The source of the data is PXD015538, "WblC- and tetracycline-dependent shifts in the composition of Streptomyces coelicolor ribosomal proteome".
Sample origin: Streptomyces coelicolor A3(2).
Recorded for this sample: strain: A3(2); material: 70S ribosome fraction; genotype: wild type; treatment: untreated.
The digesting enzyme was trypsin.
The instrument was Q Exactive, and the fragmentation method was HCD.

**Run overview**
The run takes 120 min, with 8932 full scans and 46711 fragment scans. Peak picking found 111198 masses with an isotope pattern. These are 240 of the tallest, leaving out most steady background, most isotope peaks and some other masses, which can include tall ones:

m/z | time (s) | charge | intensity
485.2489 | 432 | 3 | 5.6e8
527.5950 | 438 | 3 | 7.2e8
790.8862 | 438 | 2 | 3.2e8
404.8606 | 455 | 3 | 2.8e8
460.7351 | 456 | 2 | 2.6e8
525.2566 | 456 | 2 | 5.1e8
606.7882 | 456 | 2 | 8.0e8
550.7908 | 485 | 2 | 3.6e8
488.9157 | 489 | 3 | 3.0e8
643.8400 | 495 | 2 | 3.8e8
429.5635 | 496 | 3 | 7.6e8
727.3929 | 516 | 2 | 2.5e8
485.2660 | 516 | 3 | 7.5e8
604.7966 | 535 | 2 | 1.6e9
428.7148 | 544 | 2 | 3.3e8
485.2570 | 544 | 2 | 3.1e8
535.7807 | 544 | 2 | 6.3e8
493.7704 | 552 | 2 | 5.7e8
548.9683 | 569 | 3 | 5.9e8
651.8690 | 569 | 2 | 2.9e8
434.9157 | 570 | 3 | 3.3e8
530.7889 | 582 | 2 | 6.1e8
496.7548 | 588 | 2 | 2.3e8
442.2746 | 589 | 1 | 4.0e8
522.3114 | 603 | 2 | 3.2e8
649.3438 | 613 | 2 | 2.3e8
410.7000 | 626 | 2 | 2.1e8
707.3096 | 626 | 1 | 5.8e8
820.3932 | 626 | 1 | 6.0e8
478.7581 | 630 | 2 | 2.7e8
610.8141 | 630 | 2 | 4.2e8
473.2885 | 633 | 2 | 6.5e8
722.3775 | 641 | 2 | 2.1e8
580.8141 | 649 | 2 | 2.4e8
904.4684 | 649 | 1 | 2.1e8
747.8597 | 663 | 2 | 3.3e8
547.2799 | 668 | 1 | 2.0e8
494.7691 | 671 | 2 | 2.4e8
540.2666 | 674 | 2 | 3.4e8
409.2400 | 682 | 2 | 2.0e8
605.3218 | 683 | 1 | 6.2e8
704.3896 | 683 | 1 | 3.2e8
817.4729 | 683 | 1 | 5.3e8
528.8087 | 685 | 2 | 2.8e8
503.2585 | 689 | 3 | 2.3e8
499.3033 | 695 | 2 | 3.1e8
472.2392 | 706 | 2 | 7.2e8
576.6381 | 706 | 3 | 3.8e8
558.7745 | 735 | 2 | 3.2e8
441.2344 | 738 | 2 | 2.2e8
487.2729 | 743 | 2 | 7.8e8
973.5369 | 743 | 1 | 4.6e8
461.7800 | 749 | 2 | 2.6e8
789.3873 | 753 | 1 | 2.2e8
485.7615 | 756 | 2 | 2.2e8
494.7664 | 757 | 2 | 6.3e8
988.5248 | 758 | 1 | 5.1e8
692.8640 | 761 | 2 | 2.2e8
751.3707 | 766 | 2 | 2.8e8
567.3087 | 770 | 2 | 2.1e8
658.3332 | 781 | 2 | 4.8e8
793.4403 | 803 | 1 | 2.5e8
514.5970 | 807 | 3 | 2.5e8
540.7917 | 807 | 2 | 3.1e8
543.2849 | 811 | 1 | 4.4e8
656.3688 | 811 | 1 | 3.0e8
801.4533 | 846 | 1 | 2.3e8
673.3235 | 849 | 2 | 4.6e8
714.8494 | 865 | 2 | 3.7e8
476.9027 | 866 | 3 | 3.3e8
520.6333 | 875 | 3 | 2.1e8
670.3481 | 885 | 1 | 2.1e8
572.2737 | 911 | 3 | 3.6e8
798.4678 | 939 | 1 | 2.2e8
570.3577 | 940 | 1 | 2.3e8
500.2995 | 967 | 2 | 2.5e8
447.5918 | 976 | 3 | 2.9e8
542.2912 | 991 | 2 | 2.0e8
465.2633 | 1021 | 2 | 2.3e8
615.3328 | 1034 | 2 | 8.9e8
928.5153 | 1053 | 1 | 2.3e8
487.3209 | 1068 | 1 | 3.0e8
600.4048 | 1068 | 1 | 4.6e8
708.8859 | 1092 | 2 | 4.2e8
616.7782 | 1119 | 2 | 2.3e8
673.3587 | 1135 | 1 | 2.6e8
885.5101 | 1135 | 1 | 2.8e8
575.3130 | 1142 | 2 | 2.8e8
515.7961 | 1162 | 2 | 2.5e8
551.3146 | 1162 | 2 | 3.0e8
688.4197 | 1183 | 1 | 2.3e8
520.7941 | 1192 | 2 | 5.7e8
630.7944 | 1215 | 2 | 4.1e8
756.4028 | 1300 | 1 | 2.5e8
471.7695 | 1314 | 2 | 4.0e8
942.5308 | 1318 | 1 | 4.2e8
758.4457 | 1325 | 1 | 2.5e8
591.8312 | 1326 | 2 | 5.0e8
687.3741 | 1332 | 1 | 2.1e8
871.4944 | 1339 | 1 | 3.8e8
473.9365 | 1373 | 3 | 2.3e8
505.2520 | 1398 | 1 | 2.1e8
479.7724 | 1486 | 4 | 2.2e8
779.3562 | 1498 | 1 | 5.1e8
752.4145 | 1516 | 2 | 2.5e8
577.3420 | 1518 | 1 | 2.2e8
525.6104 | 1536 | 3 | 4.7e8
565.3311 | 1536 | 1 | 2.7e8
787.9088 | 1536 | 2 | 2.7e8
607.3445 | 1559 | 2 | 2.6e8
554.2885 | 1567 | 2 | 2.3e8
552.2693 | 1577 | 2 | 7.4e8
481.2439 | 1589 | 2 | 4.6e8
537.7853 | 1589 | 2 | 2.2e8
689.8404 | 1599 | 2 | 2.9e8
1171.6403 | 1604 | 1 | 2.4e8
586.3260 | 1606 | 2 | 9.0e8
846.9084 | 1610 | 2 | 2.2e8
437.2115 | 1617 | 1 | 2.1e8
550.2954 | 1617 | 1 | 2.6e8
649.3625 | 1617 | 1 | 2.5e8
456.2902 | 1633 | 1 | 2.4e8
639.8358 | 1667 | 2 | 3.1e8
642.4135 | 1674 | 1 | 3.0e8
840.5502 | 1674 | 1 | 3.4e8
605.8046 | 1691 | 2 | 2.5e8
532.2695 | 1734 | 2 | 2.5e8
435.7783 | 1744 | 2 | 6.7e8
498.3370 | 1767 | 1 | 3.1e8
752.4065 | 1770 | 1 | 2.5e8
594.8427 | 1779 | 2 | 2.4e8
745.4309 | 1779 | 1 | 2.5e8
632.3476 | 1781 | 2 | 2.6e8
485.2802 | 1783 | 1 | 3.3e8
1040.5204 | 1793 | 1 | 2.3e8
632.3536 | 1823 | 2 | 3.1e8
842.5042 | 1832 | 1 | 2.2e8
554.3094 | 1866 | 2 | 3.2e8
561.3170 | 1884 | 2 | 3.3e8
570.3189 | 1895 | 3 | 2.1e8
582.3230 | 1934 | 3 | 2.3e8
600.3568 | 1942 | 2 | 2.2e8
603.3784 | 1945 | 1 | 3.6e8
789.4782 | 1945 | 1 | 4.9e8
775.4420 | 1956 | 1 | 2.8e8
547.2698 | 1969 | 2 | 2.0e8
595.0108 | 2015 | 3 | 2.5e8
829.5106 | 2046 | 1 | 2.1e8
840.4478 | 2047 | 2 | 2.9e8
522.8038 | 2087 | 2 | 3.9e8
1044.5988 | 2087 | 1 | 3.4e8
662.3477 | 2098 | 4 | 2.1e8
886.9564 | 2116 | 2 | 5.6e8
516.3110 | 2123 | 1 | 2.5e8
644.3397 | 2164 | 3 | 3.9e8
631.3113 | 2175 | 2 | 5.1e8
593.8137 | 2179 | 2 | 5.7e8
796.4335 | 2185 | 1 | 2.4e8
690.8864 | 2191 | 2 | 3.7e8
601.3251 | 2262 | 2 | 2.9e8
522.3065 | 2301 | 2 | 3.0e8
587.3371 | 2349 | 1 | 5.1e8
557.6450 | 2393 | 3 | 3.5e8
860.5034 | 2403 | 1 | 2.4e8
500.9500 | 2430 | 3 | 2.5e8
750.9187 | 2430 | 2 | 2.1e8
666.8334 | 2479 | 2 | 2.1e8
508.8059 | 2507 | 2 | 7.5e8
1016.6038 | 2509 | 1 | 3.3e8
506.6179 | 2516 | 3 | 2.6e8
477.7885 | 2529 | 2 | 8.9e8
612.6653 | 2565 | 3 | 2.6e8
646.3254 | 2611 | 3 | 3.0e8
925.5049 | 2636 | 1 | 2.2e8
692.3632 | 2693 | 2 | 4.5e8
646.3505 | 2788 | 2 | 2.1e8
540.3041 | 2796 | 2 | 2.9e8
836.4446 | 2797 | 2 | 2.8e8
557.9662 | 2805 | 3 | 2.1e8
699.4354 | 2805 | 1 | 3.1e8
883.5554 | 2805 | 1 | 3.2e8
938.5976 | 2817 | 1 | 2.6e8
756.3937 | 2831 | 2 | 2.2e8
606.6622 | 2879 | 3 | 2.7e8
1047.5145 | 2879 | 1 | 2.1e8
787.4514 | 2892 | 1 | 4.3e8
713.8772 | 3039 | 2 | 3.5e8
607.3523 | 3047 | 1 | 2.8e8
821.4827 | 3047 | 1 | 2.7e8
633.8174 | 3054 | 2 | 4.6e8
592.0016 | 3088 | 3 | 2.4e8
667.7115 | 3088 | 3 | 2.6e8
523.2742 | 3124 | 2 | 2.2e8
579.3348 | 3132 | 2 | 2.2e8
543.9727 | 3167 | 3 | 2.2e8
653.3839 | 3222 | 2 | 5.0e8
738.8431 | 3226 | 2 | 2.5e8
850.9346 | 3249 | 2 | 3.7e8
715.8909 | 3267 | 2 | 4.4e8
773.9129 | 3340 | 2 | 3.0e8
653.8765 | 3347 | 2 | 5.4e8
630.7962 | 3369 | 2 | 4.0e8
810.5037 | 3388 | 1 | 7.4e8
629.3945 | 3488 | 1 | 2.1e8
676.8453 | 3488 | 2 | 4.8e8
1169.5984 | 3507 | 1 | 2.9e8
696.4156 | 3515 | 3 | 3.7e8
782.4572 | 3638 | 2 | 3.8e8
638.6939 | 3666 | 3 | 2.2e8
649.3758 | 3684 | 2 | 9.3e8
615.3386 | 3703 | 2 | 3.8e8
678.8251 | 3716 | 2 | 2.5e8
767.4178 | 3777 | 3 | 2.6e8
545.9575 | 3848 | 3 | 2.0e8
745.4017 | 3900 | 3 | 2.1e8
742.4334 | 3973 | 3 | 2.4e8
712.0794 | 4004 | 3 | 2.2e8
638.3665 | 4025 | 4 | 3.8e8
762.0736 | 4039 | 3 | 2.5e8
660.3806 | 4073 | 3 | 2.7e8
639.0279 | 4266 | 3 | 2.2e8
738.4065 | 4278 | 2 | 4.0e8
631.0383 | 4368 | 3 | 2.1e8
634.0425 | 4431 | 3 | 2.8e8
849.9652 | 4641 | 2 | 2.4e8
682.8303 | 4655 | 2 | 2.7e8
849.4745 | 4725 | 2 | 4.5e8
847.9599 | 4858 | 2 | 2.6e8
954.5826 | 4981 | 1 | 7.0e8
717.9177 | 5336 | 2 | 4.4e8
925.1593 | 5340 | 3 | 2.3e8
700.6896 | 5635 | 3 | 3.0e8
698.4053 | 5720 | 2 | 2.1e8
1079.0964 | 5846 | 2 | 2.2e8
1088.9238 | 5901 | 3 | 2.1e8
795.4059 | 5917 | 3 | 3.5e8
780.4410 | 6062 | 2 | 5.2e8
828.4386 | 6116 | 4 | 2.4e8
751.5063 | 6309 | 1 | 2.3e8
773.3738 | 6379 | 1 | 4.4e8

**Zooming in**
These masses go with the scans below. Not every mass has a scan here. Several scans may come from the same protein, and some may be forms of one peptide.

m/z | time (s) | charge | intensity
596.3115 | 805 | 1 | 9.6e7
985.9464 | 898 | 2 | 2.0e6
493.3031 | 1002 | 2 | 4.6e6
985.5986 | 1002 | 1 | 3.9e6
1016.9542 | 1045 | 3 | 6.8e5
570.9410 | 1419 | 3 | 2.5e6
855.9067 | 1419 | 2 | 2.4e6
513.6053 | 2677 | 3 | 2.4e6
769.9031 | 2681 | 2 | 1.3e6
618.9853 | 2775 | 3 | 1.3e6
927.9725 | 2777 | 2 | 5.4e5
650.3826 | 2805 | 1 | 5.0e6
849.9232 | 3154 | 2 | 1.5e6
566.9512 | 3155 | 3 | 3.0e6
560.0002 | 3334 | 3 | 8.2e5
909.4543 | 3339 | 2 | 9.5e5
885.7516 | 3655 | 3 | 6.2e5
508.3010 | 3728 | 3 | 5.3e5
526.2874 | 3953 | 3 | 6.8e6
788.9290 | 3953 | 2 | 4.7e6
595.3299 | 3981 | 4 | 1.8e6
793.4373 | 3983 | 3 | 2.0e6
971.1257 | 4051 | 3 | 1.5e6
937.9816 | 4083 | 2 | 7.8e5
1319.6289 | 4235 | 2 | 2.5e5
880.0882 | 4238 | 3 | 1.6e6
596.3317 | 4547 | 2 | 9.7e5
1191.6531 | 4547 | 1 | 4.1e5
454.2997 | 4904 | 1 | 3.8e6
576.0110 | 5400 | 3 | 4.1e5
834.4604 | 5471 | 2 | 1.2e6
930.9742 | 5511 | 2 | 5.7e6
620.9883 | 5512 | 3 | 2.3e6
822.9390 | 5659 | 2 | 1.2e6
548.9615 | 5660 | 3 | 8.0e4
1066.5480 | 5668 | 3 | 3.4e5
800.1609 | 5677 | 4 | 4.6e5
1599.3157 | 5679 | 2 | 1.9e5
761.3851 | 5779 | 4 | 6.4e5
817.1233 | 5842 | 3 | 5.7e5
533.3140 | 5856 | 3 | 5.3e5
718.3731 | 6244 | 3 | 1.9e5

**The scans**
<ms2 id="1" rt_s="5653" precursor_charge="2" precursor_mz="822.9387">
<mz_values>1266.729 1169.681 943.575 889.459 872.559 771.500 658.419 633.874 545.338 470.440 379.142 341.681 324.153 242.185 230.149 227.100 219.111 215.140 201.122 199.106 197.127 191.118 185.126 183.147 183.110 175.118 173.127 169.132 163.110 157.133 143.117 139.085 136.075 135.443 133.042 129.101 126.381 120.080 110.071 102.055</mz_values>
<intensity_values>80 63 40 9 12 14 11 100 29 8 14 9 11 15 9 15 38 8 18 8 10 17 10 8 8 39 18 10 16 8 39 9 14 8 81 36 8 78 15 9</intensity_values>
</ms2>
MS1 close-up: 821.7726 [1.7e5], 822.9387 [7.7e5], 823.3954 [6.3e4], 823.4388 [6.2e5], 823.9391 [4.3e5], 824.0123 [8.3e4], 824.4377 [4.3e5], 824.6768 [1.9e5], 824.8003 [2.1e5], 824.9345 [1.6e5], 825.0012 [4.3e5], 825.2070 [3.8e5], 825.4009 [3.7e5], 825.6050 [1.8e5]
Fragment assignments:
175.118 → y1
545.338 → y5
658.419 → y6
771.500 → y7
872.559 → y8
943.575 → y9
1169.681 → y11
1266.729 → y12
633.874 → y12++
219.111 → b2
379.142 → b3
191.118 → a2
199.106 → internal-PE-CO
227.100 → internal-PE
324.153 → internal-PPE
102.055 → imm(E)
120.080 → imm(F)
133.042 → imm(C(cam))
Putative IDs:
* FAC[Carbamidomethyl]PPEATLLTLVGR (99%)
Protein: Secreted protein (SCO3582, Q9X935)

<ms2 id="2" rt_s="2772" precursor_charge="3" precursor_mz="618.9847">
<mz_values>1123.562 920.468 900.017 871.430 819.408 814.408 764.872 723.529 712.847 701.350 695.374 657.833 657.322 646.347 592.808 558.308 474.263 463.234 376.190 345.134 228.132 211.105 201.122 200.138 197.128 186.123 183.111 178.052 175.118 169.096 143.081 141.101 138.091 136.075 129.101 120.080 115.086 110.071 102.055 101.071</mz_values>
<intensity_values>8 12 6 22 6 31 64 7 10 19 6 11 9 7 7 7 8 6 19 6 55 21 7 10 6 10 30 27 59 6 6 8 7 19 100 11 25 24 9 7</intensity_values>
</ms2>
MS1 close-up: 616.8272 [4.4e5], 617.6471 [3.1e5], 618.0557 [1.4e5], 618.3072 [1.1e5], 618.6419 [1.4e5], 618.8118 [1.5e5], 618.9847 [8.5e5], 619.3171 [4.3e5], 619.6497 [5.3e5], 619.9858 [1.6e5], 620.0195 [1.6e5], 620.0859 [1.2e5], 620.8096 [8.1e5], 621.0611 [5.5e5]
Fragment assignments:
175.118 → y1
592.808 → y9++
657.322 → y10++
764.872 → y12++
814.408 → y13++
871.430 → y14++
228.132 → b2
558.308 → y4-NH3
695.374 → y5-NH3
463.234 → y7-NH3++
712.847 → y11-NH3++
211.105 → b2-NH3
200.138 → a2
101.071 → imm(Q)
102.055 → imm(E)
110.071 → imm(H)
Putative IDs:
* LNVSQEELTEHLMRR (90%)
Protein: Trigger factor (tig, Q9F314)

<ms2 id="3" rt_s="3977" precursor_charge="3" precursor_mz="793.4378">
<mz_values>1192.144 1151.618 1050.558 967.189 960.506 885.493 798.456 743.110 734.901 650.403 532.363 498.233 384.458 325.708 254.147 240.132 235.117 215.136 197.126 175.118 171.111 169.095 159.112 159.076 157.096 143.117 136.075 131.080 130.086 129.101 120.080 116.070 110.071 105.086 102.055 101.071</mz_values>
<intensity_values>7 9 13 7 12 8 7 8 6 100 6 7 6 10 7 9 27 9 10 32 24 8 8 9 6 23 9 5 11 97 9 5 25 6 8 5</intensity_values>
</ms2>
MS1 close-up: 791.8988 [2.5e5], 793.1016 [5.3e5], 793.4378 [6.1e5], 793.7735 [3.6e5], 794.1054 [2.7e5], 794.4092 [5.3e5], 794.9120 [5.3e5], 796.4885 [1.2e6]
Fragment assignments:
175.118 → y1
650.403 → y5
325.708 → y5++
1050.558 → y9
1151.618 → y10
159.076 → b2
798.456 → b8
885.493 → b9
254.147 → b3-H2O
131.080 → a2
129.101 → internal-GV-CO
143.117 → internal-GL-CO
157.096 → internal-GV
171.111 → internal-GL
197.126 → internal-TL-H2O
215.136 → internal-TL
235.117 → internal-PH
102.055 → imm(E)
110.071 → imm(H)
Putative IDs:
* GTLKIEGVSVELTGLDDPHIKR at M+1 (90%)
Protein: Secreted protein (SCO3582, Q9X935)

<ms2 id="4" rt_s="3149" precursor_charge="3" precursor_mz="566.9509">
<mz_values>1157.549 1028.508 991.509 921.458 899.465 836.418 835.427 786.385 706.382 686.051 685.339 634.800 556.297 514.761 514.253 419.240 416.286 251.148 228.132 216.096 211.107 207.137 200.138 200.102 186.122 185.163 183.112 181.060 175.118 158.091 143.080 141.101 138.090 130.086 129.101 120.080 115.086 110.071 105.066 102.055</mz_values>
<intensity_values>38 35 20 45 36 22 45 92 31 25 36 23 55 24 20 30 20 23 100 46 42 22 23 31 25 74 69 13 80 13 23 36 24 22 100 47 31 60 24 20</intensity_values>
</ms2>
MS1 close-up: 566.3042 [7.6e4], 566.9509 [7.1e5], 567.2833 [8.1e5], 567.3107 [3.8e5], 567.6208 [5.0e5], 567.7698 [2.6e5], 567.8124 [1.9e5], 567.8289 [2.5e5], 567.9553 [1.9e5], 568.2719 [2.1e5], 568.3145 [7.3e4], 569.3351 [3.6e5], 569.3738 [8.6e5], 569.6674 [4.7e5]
Relative to scan 2, the neutral mass is about 156.10 Da lighter. Recurring here: scan 2's b2 and y1. Shifted by that mass, divided by the ion's charge: scan 2's y9++ to 514.761 (y8++ here).
Fragment assignments:
175.118 → y1
419.240 → y3
556.297 → y4
685.339 → y5
786.385 → y6
899.465 → y7
1028.508 → y8
514.761 → y8++
1157.549 → y9
228.132 → b2
158.091 → y1-NH3
634.800 → y10-NH3++
211.107 → b2-NH3
200.138 → a2
216.096 → internal-SQ
251.148 → internal-HL
102.055 → imm(E)
110.071 → imm(H)
Putative IDs:
* LNVSQEELTEHLMR (99%)
Protein: Trigger factor (tig, Q9F314)

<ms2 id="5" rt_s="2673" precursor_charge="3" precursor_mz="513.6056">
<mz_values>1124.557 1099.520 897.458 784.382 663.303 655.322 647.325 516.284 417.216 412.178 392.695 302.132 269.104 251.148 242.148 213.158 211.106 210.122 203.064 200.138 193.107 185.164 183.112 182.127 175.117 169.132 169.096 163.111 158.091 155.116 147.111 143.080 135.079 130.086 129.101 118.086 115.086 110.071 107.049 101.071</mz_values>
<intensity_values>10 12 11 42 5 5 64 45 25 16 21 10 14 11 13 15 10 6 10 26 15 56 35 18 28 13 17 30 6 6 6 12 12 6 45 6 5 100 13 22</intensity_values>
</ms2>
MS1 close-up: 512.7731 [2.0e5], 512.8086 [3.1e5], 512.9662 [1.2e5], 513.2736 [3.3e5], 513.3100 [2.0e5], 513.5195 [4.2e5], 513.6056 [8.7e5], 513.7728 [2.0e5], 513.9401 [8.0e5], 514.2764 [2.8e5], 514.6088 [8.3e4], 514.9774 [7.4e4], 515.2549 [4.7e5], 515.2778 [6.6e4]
Fragment assignments:
175.117 → y1
417.216 → y4
516.284 → y5
647.325 → y6
784.382 → y7
392.695 → y7++
897.458 → y8
1099.520 → y10
213.158 → b2
158.091 → y1-NH3
185.164 → a2
203.064 → internal-SD
242.148 → internal-LQ
251.148 → internal-IH
269.104 → internal-HM
302.132 → internal-VSD
101.071 → imm(Q)
110.071 → imm(H)
Putative IDs:
* VLQVSDIHMVGGQR (99%)
Protein: Secreted protein (SCO3582, Q9X935)

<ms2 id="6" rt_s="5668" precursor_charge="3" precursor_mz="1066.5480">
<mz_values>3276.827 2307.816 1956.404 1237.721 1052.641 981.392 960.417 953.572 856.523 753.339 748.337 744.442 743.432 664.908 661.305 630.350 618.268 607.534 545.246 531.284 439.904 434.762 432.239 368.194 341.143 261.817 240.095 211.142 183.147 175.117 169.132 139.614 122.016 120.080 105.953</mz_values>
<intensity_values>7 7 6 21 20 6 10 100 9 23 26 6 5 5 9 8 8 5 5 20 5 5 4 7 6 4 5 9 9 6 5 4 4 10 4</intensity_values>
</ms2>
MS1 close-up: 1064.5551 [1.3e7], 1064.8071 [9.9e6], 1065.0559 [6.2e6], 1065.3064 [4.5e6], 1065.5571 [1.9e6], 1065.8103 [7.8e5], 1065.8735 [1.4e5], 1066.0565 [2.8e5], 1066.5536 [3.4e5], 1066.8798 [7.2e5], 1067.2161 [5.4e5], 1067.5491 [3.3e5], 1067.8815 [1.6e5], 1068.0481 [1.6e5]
Fragment assignments:
175.117 → y1
531.284 → y5
630.350 → y6
743.432 → y7
856.523 → y8
953.572 → y9
1052.641 → y10
1237.721 → y12
661.305 → b7
748.337 → b8
960.417 → b10
618.268 → b12++
753.339 → b15++
183.147 → internal-PL-CO
211.142 → internal-PL
341.143 → internal-PDQ
120.080 → imm(F)
Putative IDs:
* RAASSGMSPDQFAQAVVEQGQVPLLVGEVAR (90%)
Protein: Trigger factor (tig, Q9F314)

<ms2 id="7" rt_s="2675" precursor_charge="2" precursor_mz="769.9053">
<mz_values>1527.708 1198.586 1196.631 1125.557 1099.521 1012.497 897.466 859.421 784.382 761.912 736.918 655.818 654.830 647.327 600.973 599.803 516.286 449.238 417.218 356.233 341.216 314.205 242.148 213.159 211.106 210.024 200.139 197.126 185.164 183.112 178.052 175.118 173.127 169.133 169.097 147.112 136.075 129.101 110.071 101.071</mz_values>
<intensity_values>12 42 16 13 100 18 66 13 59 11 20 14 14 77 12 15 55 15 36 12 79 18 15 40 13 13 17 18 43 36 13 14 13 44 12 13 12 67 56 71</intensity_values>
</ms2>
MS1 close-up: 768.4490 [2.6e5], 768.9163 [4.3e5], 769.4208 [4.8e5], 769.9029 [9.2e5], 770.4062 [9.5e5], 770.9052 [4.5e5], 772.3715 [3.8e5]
Same neutral mass as scan 5, in a different charge state and at about the same time. The peaks in common include scan 5's b2, y1, y4, y5, y6, y7, y8 and y10.
Fragment assignments:
175.118 → y1
417.218 → y4
516.286 → y5
647.327 → y6
784.382 → y7
897.466 → y8
449.238 → y8++
1012.497 → y9
1099.521 → y10
1198.586 → y11
599.803 → y11++
213.159 → b2
341.216 → b3
654.830 → y12-H2O++
185.164 → a2
242.148 → internal-LQ
101.071 → imm(Q)
110.071 → imm(H)
Putative IDs:
* VLQVSDIHMVGGQR (99%)
Protein: Secreted protein (SCO3582, Q9X935)

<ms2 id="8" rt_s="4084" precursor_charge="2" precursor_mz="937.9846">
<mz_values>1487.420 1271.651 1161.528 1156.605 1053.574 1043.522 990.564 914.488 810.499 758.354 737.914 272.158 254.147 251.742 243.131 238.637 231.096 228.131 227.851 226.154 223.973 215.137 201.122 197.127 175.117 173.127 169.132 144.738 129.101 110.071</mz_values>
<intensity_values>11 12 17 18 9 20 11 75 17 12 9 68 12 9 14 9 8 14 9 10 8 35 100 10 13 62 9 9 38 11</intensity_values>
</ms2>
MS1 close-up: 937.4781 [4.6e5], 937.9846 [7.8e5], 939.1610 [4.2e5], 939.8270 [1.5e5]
Fragment assignments:
175.117 → y1
914.488 → y8
1043.522 → y9
1156.605 → y10
1271.651 → y11
201.122 → b2
272.158 → b3
254.147 → b3-H2O
173.127 → a2
215.137 → internal-LE-CO
231.096 → internal-TE
243.131 → internal-LE
Putative IDs:
* TVAVTMDLEPTEVAIER at M+1 (90%)
Protein: Membrane protein (SCO4128, Q9KYE2)

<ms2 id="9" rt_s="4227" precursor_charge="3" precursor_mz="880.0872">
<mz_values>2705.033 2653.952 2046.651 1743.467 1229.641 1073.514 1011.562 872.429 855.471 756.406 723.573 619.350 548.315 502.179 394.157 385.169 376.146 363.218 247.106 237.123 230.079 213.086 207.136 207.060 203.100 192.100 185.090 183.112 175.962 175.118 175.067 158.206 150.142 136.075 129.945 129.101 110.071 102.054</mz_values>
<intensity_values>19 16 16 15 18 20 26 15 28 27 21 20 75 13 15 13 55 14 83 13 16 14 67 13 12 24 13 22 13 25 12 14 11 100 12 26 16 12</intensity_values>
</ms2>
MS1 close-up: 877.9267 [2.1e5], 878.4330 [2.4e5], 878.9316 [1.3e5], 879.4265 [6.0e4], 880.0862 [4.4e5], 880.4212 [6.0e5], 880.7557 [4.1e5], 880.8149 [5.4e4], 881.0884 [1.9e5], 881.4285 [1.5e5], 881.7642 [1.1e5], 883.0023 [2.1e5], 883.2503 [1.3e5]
Fragment assignments:
175.118 → y1
548.315 → y4
619.350 → y5
756.406 → y6
855.471 → y7
1011.562 → y9
1229.641 → y11
1073.514 → y21++
394.157 → b3
872.429 → y16-NH3++
247.106 → b2-H2O
376.146 → b3-H2O
237.123 → a2
185.090 → internal-PS
385.169 → internal-PTAD
102.054 → imm(E)
110.071 → imm(H)
136.075 → imm(Y)
Putative IDs:
* YTEVSGGPSPTADFSMGVVHAPYLR (90%)
Protein: Secreted protein (SCO3582, Q9X935)

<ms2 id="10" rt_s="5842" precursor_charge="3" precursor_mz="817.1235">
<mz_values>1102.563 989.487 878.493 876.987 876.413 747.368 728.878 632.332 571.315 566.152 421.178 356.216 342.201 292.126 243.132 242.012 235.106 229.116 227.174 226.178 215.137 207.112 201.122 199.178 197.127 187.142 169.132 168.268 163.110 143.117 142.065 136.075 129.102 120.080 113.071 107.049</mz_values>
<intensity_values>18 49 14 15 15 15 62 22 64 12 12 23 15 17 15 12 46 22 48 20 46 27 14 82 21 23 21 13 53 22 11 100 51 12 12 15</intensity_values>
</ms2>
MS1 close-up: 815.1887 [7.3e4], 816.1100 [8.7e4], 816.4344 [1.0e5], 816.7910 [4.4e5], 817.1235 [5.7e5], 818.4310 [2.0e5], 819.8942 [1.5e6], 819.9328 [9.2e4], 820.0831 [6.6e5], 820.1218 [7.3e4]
Fragment assignments:
632.332 → y5
747.368 → y6
876.413 → y7
989.487 → y8
1102.563 → y9
728.878 → y12++
227.174 → b2
356.216 → b3
199.178 → a2
342.201 → internal-ELV
Putative IDs:
* LLELVEVPVPEKLLEDEINTR at M+1 (90%)
Protein: Trigger factor (tig, Q9F314)

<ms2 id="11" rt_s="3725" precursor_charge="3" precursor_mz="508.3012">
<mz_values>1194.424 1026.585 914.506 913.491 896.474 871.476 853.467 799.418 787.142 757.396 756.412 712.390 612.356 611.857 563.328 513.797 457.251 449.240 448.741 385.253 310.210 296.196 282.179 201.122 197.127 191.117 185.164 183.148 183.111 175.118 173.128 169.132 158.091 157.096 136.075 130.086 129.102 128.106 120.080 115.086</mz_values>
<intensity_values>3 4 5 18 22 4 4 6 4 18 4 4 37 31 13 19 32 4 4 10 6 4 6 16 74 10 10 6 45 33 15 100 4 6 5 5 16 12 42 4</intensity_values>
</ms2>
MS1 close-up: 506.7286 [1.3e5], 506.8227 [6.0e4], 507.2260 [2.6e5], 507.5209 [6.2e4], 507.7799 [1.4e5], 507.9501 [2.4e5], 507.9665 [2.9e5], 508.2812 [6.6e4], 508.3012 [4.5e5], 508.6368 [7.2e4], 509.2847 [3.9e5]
Fragment assignments:
175.118 → y1
385.253 → y3
913.491 → y8
457.251 → y8++
1026.585 → y9
513.797 → y9++
563.328 → y10++
611.857 → y11++
201.122 → b2
158.091 → y1-NH3
712.390 → y6-NH3
799.418 → y7-NH3
896.474 → y8-NH3
448.741 → y8-NH3++
183.111 → b2-H2O
282.179 → b3-H2O
173.128 → a2
169.132 → internal-VP-CO
197.127 → internal-VP
296.196 → internal-VPV
310.210 → internal-PVL
449.240 → y8-NH3++ 13C
612.356 → y11++ 13C
Putative IDs:
* VTVPVLPSGMRPLR at M+1 (99%)
Protein: Secreted protein (SCO3582, Q9X935)

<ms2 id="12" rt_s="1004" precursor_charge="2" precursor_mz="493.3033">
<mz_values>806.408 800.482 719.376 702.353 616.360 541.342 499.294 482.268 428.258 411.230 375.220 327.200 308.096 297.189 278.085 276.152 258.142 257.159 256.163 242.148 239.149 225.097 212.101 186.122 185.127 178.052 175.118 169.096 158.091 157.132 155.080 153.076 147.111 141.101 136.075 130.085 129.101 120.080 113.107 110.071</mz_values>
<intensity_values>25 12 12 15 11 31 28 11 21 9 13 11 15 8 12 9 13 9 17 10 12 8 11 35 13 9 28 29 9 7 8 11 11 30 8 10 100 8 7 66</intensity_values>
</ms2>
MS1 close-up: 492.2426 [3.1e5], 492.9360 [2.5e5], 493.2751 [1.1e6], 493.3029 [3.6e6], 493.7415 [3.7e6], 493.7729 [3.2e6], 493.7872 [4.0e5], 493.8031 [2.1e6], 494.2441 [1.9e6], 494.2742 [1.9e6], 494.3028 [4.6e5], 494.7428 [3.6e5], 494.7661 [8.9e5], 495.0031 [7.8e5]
Fragment assignments:
147.111 → y1
276.152 → y2
375.220 → y3
616.360 → y6
800.482 → y8
186.122 → b2
257.159 → b3
129.101 → y1-H2O
130.085 → y1-NH3
258.142 → y2-H2O
169.096 → b2-NH3
239.149 → b3-H2O
297.189 → b7-H2O++
242.148 → internal-AAV
256.163 → internal-ALA
327.200 → internal-ALAA
Putative IDs:
* GKALAAVVEK (99%)
Protein: Trigger factor (tig, Q9F314)

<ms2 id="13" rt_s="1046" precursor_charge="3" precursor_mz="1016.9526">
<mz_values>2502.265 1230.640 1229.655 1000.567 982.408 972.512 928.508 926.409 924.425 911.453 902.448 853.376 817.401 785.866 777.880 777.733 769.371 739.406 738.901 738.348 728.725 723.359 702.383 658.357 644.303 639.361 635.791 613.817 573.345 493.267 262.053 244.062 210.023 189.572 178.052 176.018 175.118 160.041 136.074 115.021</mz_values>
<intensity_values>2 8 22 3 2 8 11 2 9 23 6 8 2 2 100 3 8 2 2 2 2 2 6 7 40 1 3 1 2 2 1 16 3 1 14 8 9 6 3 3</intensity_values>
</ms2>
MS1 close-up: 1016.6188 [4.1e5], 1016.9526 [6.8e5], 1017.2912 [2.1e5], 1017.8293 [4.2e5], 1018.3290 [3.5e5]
Fragment assignments: no assignments
Putative IDs: unknown

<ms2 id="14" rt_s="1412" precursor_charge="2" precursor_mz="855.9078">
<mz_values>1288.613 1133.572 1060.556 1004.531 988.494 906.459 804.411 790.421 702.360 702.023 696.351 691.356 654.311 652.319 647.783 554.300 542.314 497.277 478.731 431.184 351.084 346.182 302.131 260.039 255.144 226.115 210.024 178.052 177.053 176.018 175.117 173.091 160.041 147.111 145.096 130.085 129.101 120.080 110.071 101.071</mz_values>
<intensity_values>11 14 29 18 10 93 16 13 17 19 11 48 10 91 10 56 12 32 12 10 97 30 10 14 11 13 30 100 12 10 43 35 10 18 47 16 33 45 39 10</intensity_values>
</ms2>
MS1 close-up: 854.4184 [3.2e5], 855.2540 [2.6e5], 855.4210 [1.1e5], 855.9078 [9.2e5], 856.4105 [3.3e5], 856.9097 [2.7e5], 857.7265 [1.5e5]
Fragment assignments:
147.111 → y1
1004.531 → y9
1133.572 → y10
173.091 → b2
302.131 → b3
129.101 → y1-H2O
130.085 → y1-NH3
145.096 → a2
120.080 → imm(F)
Putative IDs:
* TAEEFETETREAAVK (90%)
Protein: Trigger factor (tig, Q9F314)

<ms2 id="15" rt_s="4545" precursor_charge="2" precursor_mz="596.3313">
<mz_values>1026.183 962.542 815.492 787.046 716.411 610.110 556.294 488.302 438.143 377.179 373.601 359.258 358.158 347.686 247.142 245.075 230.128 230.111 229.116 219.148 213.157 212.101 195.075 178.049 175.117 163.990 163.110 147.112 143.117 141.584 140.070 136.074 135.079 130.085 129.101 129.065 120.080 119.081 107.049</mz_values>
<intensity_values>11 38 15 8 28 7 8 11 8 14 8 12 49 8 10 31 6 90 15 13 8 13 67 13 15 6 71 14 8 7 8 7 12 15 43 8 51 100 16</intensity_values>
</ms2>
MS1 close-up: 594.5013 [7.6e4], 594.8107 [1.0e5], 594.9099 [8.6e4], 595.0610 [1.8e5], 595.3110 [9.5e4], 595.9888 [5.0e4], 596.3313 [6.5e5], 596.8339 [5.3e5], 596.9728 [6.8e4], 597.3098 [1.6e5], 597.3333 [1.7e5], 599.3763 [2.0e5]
Fragment assignments:
147.112 → y1
359.258 → y3
488.302 → y4
716.411 → y6
815.492 → y7
962.542 → y8
230.111 → b2
377.179 → b3
129.101 → y1-H2O
130.085 → y1-NH3
212.101 → b2-H2O
358.158 → internal-LDE
120.080 → imm(F)
Putative IDs:
* TQFVLDELVK (99%)
Protein: Trigger factor (tig, Q9F314)

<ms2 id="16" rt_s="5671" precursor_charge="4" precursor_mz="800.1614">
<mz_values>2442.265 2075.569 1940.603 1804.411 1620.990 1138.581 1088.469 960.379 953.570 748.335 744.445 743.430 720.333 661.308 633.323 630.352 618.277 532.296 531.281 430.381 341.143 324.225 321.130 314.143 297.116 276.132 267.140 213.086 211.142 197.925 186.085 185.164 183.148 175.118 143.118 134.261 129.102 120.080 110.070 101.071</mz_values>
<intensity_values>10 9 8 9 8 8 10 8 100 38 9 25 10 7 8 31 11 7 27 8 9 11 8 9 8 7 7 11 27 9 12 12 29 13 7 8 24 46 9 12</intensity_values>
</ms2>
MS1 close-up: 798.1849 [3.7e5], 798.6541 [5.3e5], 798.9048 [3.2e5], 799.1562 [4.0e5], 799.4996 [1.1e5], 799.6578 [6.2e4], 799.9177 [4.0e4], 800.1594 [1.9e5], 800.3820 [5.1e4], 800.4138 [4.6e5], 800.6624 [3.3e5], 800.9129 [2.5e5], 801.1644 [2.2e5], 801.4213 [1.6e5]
The same neutral mass as scan 6, in a different charge state and at about the same time. Recurring here: scan 6's b7, b8, b12++, y1, y5, y6, y7 and y9.
Fragment assignments:
175.118 → y1
531.281 → y5
630.352 → y6
743.430 → y7
953.570 → y9
661.308 → b7
748.335 → b8
1088.469 → b11
618.277 → b12++
183.148 → internal-PL-CO
186.085 → internal-QG
211.142 → internal-PL
213.086 → internal-PD
276.132 → internal-QF
314.143 → internal-QGQ
324.225 → internal-PLL
341.143 → internal-PDQ
101.071 → imm(Q)
120.080 → imm(F)
Putative IDs:
* RAASSGMSPDQFAQAVVEQGQVPLLVGEVAR (90%)
Protein: Trigger factor (tig, Q9F314)

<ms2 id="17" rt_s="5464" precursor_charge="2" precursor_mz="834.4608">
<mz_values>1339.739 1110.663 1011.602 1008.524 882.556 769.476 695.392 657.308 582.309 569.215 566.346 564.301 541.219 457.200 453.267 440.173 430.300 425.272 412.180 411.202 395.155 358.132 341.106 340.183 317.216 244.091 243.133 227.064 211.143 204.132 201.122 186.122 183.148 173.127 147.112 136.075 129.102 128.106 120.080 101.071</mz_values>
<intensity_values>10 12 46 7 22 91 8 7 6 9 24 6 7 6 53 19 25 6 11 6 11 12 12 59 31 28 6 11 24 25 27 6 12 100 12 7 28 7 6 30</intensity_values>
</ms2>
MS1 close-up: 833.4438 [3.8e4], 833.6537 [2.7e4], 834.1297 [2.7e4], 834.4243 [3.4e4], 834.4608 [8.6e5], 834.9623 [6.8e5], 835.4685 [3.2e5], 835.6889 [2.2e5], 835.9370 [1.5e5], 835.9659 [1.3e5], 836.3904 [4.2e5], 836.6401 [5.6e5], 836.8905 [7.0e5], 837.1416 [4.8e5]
Fragment assignments:
147.112 → y1
204.132 → y2
317.216 → y3
430.300 → y4
769.476 → y7
882.556 → y8
1011.602 → y9
1110.663 → y10
1339.739 → y12
201.122 → b2
657.308 → b6
129.102 → y1-H2O
186.122 → y2-H2O
541.219 → b5-NH3
173.127 → a2
183.148 → internal-LP-CO
211.143 → internal-LP
243.133 → internal-EL
244.091 → internal-QD
340.183 → internal-ELP
358.132 → internal-QDN
453.267 → internal-ELPL
457.200 → internal-VQDN
101.071 → imm(Q)
Putative IDs:
* TVQDNVELPLEILGK (99%)
Protein: Methionine import ATP-binding protein MetN (metN, Q9L1C3)

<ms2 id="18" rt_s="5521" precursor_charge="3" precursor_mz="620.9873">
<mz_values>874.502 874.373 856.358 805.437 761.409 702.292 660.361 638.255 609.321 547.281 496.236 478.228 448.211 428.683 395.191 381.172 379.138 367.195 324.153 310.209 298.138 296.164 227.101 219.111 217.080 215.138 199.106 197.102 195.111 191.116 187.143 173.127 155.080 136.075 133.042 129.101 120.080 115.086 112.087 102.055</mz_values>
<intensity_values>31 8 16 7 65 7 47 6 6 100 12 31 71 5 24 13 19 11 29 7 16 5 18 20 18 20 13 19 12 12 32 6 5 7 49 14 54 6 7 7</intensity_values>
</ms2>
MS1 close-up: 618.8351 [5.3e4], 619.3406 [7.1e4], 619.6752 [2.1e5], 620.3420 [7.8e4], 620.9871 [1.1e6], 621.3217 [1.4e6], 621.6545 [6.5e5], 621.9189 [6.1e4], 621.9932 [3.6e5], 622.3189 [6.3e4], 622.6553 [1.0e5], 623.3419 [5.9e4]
Relative to scan 1, the neutral mass is about 216.08 Da heavier. The peaks in common include scan 1's b2 and b3. Moved by the same mass: scan 1's y5 to 761.409 (y7 here), y6 to 874.502 (y8 here).
Fragment assignments:
448.211 → y4
547.281 → y5
660.361 → y6
761.409 → y7
874.502 → y8
219.111 → b2
379.138 → b3
702.292 → b6
874.373 → b8
217.080 → y2-H2O
856.358 → b8-H2O
191.116 → a2
187.143 → internal-TL-CO
195.111 → internal-PP
199.106 → internal-PE-CO
215.138 → internal-TL
227.101 → internal-PE
298.138 → internal-PEA
324.153 → internal-PPE
395.191 → internal-PPEA
496.236 → internal-PPEAT
609.321 → internal-PPEATL
102.055 → imm(E)
112.087 → imm(R-NH3)
120.080 → imm(F)
133.042 → imm(C(cam))
Putative IDs:
* FAC[Carbamidomethyl]PPEATLLTLVGRES (99%)
Protein: Secreted protein (SCO3582, Q9X935)

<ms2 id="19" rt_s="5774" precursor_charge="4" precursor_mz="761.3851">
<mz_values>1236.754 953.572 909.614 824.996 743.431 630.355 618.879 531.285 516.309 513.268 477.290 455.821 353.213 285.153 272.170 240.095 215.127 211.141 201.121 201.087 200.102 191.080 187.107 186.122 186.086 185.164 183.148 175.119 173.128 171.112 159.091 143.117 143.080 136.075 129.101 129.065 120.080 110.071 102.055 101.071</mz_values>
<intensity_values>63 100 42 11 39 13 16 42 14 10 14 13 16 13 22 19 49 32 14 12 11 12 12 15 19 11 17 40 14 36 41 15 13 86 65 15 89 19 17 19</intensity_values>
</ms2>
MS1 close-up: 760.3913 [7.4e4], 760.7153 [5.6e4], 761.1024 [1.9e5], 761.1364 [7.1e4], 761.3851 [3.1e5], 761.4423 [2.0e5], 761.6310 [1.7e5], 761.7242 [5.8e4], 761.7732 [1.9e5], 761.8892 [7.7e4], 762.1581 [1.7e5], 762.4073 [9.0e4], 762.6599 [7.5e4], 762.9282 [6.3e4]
Fragment assignments:
175.119 → y1
531.285 → y5
630.355 → y6
743.431 → y7
953.572 → y9
477.290 → y9++
143.080 → b2
513.268 → y5-H2O
285.153 → internal-GQV
101.071 → imm(Q)
102.055 → imm(E)
120.080 → imm(F)
Putative IDs:
* AASSGMSPDQFAQAVVEQGQVPLLVGEVAR at M+1 (55%)
* something else (45%)
Protein: Trigger factor (tig, Q9F314), if the peptide is right

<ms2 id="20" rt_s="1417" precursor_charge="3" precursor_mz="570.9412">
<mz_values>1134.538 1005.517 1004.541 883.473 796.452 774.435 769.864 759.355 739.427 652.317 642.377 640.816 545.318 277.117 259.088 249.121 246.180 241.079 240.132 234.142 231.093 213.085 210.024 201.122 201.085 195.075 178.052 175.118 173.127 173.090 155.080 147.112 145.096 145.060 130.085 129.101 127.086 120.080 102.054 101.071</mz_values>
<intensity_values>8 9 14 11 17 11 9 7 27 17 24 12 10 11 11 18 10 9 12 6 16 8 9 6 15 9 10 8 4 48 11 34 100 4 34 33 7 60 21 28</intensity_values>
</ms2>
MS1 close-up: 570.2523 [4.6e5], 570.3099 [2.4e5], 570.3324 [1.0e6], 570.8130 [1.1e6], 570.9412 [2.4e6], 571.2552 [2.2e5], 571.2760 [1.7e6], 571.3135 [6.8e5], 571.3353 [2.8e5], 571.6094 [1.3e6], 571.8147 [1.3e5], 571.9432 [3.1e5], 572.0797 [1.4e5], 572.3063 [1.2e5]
Fragment assignments:
147.112 → y1
246.180 → y2
774.435 → y7
640.816 → y11++
769.864 → y13++
173.090 → b2
129.101 → y1-H2O
130.085 → y1-NH3
155.080 → b2-H2O
145.096 → a2
201.085 → internal-AE
241.079 → internal-EE-H2O
249.121 → internal-EF-CO
259.088 → internal-EE
277.117 → internal-EF
102.054 → imm(E)
120.080 → imm(F)
Putative IDs:
* TAEEFETETREAAVK (90%)
Protein: Trigger factor (tig, Q9F314)

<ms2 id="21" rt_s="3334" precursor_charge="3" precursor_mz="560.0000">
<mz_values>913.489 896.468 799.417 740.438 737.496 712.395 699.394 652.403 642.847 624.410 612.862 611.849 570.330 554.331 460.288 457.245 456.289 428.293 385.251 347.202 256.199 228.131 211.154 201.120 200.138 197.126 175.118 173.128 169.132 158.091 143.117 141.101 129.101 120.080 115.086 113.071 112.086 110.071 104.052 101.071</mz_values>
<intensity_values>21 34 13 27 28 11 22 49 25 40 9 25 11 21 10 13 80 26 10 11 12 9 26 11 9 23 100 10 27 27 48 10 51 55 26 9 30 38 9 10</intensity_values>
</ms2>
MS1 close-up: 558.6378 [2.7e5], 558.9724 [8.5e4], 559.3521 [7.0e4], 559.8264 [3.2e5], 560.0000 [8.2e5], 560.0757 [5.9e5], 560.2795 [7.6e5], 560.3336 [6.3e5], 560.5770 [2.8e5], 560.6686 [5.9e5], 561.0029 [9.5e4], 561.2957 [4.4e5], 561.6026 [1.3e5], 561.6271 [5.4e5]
Fragment assignments:
175.118 → y1
385.251 → y3
913.489 → y8
457.245 → y8++
611.849 → y11++
456.289 → b4
652.403 → b6
158.091 → y1-NH3
712.395 → y6-NH3
799.417 → y7-NH3
896.468 → y8-NH3
120.080 → b2-NH3++
428.293 → a4
624.410 → a6
169.132 → internal-VP-CO
197.126 → internal-VP
201.120 → internal-VT
104.052 → imm(M)
112.086 → imm(R-NH3)
Putative IDs:
* RVTVPVLPSGMRPLR (90%)
Protein: Secreted protein (SCO3582, Q9X935)

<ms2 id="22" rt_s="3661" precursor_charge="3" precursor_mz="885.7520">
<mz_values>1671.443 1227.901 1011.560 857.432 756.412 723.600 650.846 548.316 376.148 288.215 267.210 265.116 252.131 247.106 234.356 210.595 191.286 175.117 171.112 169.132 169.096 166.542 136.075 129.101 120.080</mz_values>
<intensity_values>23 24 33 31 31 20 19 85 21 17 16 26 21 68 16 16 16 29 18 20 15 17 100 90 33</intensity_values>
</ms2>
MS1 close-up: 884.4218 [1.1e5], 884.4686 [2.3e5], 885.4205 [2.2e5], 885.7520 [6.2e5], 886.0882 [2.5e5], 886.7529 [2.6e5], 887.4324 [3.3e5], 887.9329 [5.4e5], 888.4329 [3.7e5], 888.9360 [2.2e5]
Fragment assignments:
175.117 → y1
548.316 → y4
756.412 → y6
1011.560 → y9
265.116 → b2
247.106 → b2-H2O
376.148 → b3-H2O
169.096 → internal-AP
120.080 → imm(F)
136.075 → imm(Y)
Putative IDs:
* YTEVSGGPSPTADFSM[Oxidation]GVVHAPYLR at M+1 (55%)
* something else (45%)
Protein: Secreted protein (SCO3582, Q9X935), if the peptide is right

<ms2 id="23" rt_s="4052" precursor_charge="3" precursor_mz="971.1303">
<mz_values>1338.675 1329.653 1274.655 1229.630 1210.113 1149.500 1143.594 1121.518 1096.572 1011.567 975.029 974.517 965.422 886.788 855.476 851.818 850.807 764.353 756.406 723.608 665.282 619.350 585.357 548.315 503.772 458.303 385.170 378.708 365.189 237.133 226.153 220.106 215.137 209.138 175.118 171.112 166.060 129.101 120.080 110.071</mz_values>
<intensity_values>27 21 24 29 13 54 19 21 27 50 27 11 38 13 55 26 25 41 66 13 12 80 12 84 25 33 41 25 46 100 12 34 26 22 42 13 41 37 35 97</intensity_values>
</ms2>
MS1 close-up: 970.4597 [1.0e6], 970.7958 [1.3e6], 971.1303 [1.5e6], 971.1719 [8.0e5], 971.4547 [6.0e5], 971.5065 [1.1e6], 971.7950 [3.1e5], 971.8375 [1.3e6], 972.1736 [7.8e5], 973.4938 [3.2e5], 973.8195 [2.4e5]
Fragment assignments:
175.118 → y1
548.315 → y4
619.350 → y5
756.406 → y6
378.708 → y6++
855.476 → y7
1011.567 → y9
1229.630 → y11
665.282 → b5
764.353 → b6
965.422 → b9
1149.500 → b11
1121.518 → a11
209.138 → internal-VH-CO
237.133 → internal-VH
385.170 → internal-PTAD
110.071 → imm(H)
120.080 → imm(F)
Putative IDs:
* DRYTEVSGGPSPTADFSMGVVHAPYLR at M+2 (90%)
Protein: Secreted protein (SCO3582, Q9X935)

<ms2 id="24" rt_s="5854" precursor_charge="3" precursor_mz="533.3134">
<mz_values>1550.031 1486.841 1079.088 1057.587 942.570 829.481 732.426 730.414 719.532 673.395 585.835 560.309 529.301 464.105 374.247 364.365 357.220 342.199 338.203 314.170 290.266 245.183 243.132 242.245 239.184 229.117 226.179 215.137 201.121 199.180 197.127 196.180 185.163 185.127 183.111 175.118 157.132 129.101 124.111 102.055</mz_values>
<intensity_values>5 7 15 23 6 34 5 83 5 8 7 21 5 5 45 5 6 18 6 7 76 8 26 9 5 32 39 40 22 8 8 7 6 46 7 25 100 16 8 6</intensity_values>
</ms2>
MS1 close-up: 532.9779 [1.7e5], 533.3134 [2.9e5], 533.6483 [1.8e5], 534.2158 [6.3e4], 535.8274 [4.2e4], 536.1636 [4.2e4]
Fragment assignments:
175.118 → y1
374.247 → y3
560.309 → y5
673.395 → y6
730.414 → y7
829.481 → y8
942.570 → y9
1057.587 → y10
529.301 → y10++
585.835 → y11++
185.127 → b2
314.170 → b3
357.220 → y3-NH3
157.132 → a2
201.121 → internal-LD-CO
215.137 → internal-LE-CO
229.117 → internal-LD
243.132 → internal-LE
342.199 → internal-LLD
102.055 → imm(E)
Putative IDs:
* ALELLDLVGLADKAR at M+1 (99%)
Protein: Methionine import ATP-binding protein MetN (metN, Q9L1C3)

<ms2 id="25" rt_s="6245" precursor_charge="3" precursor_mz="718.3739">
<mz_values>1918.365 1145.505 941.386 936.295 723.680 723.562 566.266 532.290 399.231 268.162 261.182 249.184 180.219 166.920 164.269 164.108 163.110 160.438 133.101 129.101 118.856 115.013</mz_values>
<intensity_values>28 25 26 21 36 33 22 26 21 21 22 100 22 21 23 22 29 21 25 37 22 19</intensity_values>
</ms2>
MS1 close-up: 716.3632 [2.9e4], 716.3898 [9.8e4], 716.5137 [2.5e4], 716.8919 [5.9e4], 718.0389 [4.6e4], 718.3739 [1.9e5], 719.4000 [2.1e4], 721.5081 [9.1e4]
Fragment assignments: no assignments
Putative IDs: unassigned

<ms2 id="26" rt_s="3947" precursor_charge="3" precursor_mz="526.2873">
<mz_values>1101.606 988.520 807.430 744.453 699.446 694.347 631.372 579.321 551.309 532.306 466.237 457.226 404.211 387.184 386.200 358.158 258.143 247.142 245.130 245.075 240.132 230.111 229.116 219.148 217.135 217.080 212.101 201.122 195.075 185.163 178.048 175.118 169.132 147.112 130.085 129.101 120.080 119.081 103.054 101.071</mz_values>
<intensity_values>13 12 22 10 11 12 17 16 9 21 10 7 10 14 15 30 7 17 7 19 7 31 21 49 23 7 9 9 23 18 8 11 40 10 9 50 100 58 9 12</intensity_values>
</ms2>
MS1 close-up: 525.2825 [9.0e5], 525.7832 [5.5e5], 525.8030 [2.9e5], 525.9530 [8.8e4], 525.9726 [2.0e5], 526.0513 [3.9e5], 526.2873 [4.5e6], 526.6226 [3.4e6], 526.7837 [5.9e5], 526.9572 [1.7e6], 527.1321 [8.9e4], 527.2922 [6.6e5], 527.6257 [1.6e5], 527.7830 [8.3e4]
Against scan 15, the neutral mass is about 385.19 Da heavier. Recurring here: scan 15's b2 and y1. Shifted by that mass: that scan's y3 to 744.453 (y6 here), y6 to 1101.606 (y9 here).
Fragment assignments:
147.112 → y1
404.211 → y3
532.306 → y4
631.372 → y5
744.453 → y6
988.520 → y8
1101.606 → y9
551.309 → y9++
230.111 → b2
129.101 → y1-H2O
130.085 → y1-NH3
258.143 → y2-H2O
386.200 → y3-H2O
387.184 → y3-NH3
212.101 → b2-H2O
358.158 → internal-LDE
457.226 → internal-VLDE
101.071 → imm(Q)
120.080 → imm(F)
Putative IDs:
* TQFVLDELVKQEK (99%)
Protein: Trigger factor (tig, Q9F314)

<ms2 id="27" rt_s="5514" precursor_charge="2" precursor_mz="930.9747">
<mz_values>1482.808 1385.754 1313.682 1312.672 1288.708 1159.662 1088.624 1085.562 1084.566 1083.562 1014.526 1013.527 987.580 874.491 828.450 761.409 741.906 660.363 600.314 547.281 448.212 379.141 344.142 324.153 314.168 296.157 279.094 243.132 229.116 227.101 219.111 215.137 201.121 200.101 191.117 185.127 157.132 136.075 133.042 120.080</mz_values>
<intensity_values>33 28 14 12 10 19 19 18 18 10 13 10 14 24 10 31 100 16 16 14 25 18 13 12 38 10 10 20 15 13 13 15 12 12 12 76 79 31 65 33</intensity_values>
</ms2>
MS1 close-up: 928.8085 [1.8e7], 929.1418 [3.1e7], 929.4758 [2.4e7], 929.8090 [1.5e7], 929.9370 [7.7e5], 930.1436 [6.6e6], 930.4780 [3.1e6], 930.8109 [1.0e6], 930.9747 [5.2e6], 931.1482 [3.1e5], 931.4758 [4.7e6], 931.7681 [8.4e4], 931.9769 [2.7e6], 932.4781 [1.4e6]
The same neutral mass as scan 18, at another charge and at about the same time. Recurring here: that scan's b2, b3, y4, y5, y6, y7 and y8.
Fragment assignments:
448.212 → y4
547.281 → y5
660.363 → y6
761.409 → y7
874.491 → y8
987.580 → y9
1088.624 → y10
1159.662 → y11
1288.708 → y12
1385.754 → y13
1482.808 → y14
741.906 → y14++
219.111 → b2
379.141 → b3
191.117 → a2
215.137 → internal-TL
227.101 → internal-PE
324.153 → internal-PPE
120.080 → imm(F)
133.042 → imm(C(cam))
Putative IDs:
* FAC[Carbamidomethyl]PPEATLLTLVGRES (99%)
Protein: Secreted protein (SCO3582, Q9X935)

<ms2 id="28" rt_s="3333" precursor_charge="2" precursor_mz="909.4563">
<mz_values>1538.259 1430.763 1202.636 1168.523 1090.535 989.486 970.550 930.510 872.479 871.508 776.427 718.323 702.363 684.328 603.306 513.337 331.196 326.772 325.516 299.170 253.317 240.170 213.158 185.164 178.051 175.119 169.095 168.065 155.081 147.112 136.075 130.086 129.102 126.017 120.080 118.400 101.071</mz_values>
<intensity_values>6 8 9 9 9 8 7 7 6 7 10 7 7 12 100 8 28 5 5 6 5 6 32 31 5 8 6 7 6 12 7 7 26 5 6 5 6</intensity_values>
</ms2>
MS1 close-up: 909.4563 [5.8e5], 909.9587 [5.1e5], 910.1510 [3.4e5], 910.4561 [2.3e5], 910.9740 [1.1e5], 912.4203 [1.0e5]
Fragment assignments:
175.119 → y1
603.306 → y5
718.323 → y6
989.486 → y9
1090.535 → y10
213.158 → b2
185.164 → a2
Putative IDs:
* VLLSDEATSALDPETTR (90%)
Protein: Methionine import ATP-binding protein MetN (metN, Q9L1C3)

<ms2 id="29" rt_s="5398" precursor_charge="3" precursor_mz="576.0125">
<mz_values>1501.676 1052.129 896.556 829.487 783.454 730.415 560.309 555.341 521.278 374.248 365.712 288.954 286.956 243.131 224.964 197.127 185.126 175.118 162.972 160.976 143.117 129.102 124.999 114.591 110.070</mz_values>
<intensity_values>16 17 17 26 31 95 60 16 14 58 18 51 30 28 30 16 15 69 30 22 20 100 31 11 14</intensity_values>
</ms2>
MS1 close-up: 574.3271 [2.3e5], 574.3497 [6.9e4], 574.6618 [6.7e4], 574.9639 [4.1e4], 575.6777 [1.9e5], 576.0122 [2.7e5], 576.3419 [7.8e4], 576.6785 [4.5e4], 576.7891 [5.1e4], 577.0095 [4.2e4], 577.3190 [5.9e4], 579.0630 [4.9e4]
Fragment assignments:
175.118 → y1
374.248 → y3
560.309 → y5
730.415 → y7
365.712 → y7++
829.487 → y8
555.341 → b5
783.454 → b7
896.556 → b8
185.126 → internal-AL
243.131 → internal-LE
Putative IDs:
* KALELLDLVGLADKAR at M+1 (90%)
Protein: Methionine import ATP-binding protein MetN (metN, Q9L1C3)

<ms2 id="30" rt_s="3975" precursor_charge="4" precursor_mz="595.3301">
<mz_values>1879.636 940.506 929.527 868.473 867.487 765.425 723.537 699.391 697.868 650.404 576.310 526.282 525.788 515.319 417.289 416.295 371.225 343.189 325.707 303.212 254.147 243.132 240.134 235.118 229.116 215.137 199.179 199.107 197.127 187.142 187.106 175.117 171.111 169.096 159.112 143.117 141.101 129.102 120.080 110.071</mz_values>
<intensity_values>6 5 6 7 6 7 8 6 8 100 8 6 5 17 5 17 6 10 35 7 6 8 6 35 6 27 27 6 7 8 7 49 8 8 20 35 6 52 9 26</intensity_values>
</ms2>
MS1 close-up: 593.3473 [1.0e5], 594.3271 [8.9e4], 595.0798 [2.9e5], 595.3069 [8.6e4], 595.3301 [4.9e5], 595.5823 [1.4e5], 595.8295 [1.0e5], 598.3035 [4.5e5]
Fragment assignments:
175.117 → y1
303.212 → y2
416.295 → y3
650.404 → y5
325.707 → y5++
765.425 → y6
525.788 → y9++
576.310 → y10++
868.473 → y16++
699.391 → b7
254.147 → b3-H2O
867.487 → b9-H2O
143.117 → internal-GL-CO
159.112 → internal-VS-CO
169.096 → internal-VS-H2O
171.111 → internal-GL
187.106 → internal-VS
187.142 → internal-TL-CO
197.127 → internal-TL-H2O
215.137 → internal-TL
229.116 → internal-VE
235.118 → internal-PH
243.132 → internal-IE
371.225 → internal-KIE
110.071 → imm(H)
Putative IDs:
* GTLKIEGVSVELTGLDDPHIKR at M+1 (90%)
Protein: Secreted protein (SCO3582, Q9X935)

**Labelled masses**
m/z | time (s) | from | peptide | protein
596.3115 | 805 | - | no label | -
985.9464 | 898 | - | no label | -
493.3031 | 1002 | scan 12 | GKALAAVVEK | tig
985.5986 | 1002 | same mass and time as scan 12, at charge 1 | GKALAAVVEK | tig
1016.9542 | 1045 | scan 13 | no label | -
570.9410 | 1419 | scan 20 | TAEEFETETREAAVK | tig
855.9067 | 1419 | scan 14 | TAEEFETETREAAVK | tig
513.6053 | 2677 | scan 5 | VLQVSDIHMVGGQR | Secreted protein (Q9X935)
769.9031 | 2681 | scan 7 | VLQVSDIHMVGGQR | Secreted protein (Q9X935)
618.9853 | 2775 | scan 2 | LNVSQEELTEHLMRR | tig
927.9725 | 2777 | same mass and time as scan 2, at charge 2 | LNVSQEELTEHLMRR | tig
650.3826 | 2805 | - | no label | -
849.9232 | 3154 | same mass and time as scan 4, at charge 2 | LNVSQEELTEHLMR | tig
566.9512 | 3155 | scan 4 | LNVSQEELTEHLMR | tig
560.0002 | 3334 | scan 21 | RVTVPVLPSGMRPLR | Secreted protein (Q9X935)
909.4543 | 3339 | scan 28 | VLLSDEATSALDPETTR | metN
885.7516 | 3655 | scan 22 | YTEVSGGPSPTADFSM[Oxidation]GVVHAPYLR at M+1 (uncertain) | Secreted protein (Q9X935), if the peptide is right
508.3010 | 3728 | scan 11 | VTVPVLPSGMRPLR at M+1 | Secreted protein (Q9X935)
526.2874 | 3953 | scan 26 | TQFVLDELVKQEK | tig
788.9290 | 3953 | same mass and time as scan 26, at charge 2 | TQFVLDELVKQEK | tig
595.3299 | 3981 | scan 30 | GTLKIEGVSVELTGLDDPHIKR at M+1 | Secreted protein (Q9X935)
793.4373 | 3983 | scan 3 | GTLKIEGVSVELTGLDDPHIKR at M+1 | Secreted protein (Q9X935)
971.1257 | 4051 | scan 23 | DRYTEVSGGPSPTADFSMGVVHAPYLR at M+2 | Secreted protein (Q9X935)
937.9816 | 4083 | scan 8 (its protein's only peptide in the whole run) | TVAVTMDLEPTEVAIER at M+1 | Membrane protein (Q9KYE2) (rests on one peptide)
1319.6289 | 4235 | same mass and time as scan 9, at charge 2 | YTEVSGGPSPTADFSMGVVHAPYLR | Secreted protein (Q9X935)
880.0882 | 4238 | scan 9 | YTEVSGGPSPTADFSMGVVHAPYLR | Secreted protein (Q9X935)
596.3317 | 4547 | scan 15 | TQFVLDELVK | tig
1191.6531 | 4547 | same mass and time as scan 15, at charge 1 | TQFVLDELVK | tig
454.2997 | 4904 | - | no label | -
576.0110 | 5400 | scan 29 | KALELLDLVGLADKAR at M+1 | metN
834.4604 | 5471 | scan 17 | TVQDNVELPLEILGK | metN
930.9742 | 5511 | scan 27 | FAC[Carbamidomethyl]PPEATLLTLVGRES | Secreted protein (Q9X935)
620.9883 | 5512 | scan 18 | FAC[Carbamidomethyl]PPEATLLTLVGRES | Secreted protein (Q9X935)
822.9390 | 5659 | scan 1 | FAC[Carbamidomethyl]PPEATLLTLVGR | Secreted protein (Q9X935)
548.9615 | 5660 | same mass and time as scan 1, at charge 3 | FAC[Carbamidomethyl]PPEATLLTLVGR | Secreted protein (Q9X935)
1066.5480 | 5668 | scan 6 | RAASSGMSPDQFAQAVVEQGQVPLLVGEVAR | tig
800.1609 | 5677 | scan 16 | RAASSGMSPDQFAQAVVEQGQVPLLVGEVAR | tig
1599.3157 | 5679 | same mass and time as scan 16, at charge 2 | RAASSGMSPDQFAQAVVEQGQVPLLVGEVAR | tig
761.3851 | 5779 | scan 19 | AASSGMSPDQFAQAVVEQGQVPLLVGEVAR at M+1 (uncertain) | tig, if the peptide is right
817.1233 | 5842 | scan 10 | LLELVEVPVPEKLLEDEINTR at M+1 | tig
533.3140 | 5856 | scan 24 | ALELLDLVGLADKAR at M+1 | metN
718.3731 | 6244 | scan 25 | no label | -

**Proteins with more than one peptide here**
- Scans 1, 3, 5, 7, 9, 11, 18, 21, 23, 27 and 30: 8 peptides of Secreted protein (SCO3582, Q9X935). These scans cover residues 34-62, 172-220 and 293-309 of its 309 residues. Scan 22 may belong here too.
- Scans 2, 4, 6, 10, 12, 14, 15, 16, 20 and 26: 8 peptides of Trigger factor (tig, Q9F314). These scans cover residues 290-310, 336-350 and 354-421 of its 468 residues. Scan 19 may belong here too.
- Scans 17, 24, 28 and 29: 4 peptides of Methionine import ATP-binding protein MetN (metN, Q9L1C3). These scans cover residues 104-118, 126-141 and 167-183 of its 351 residues.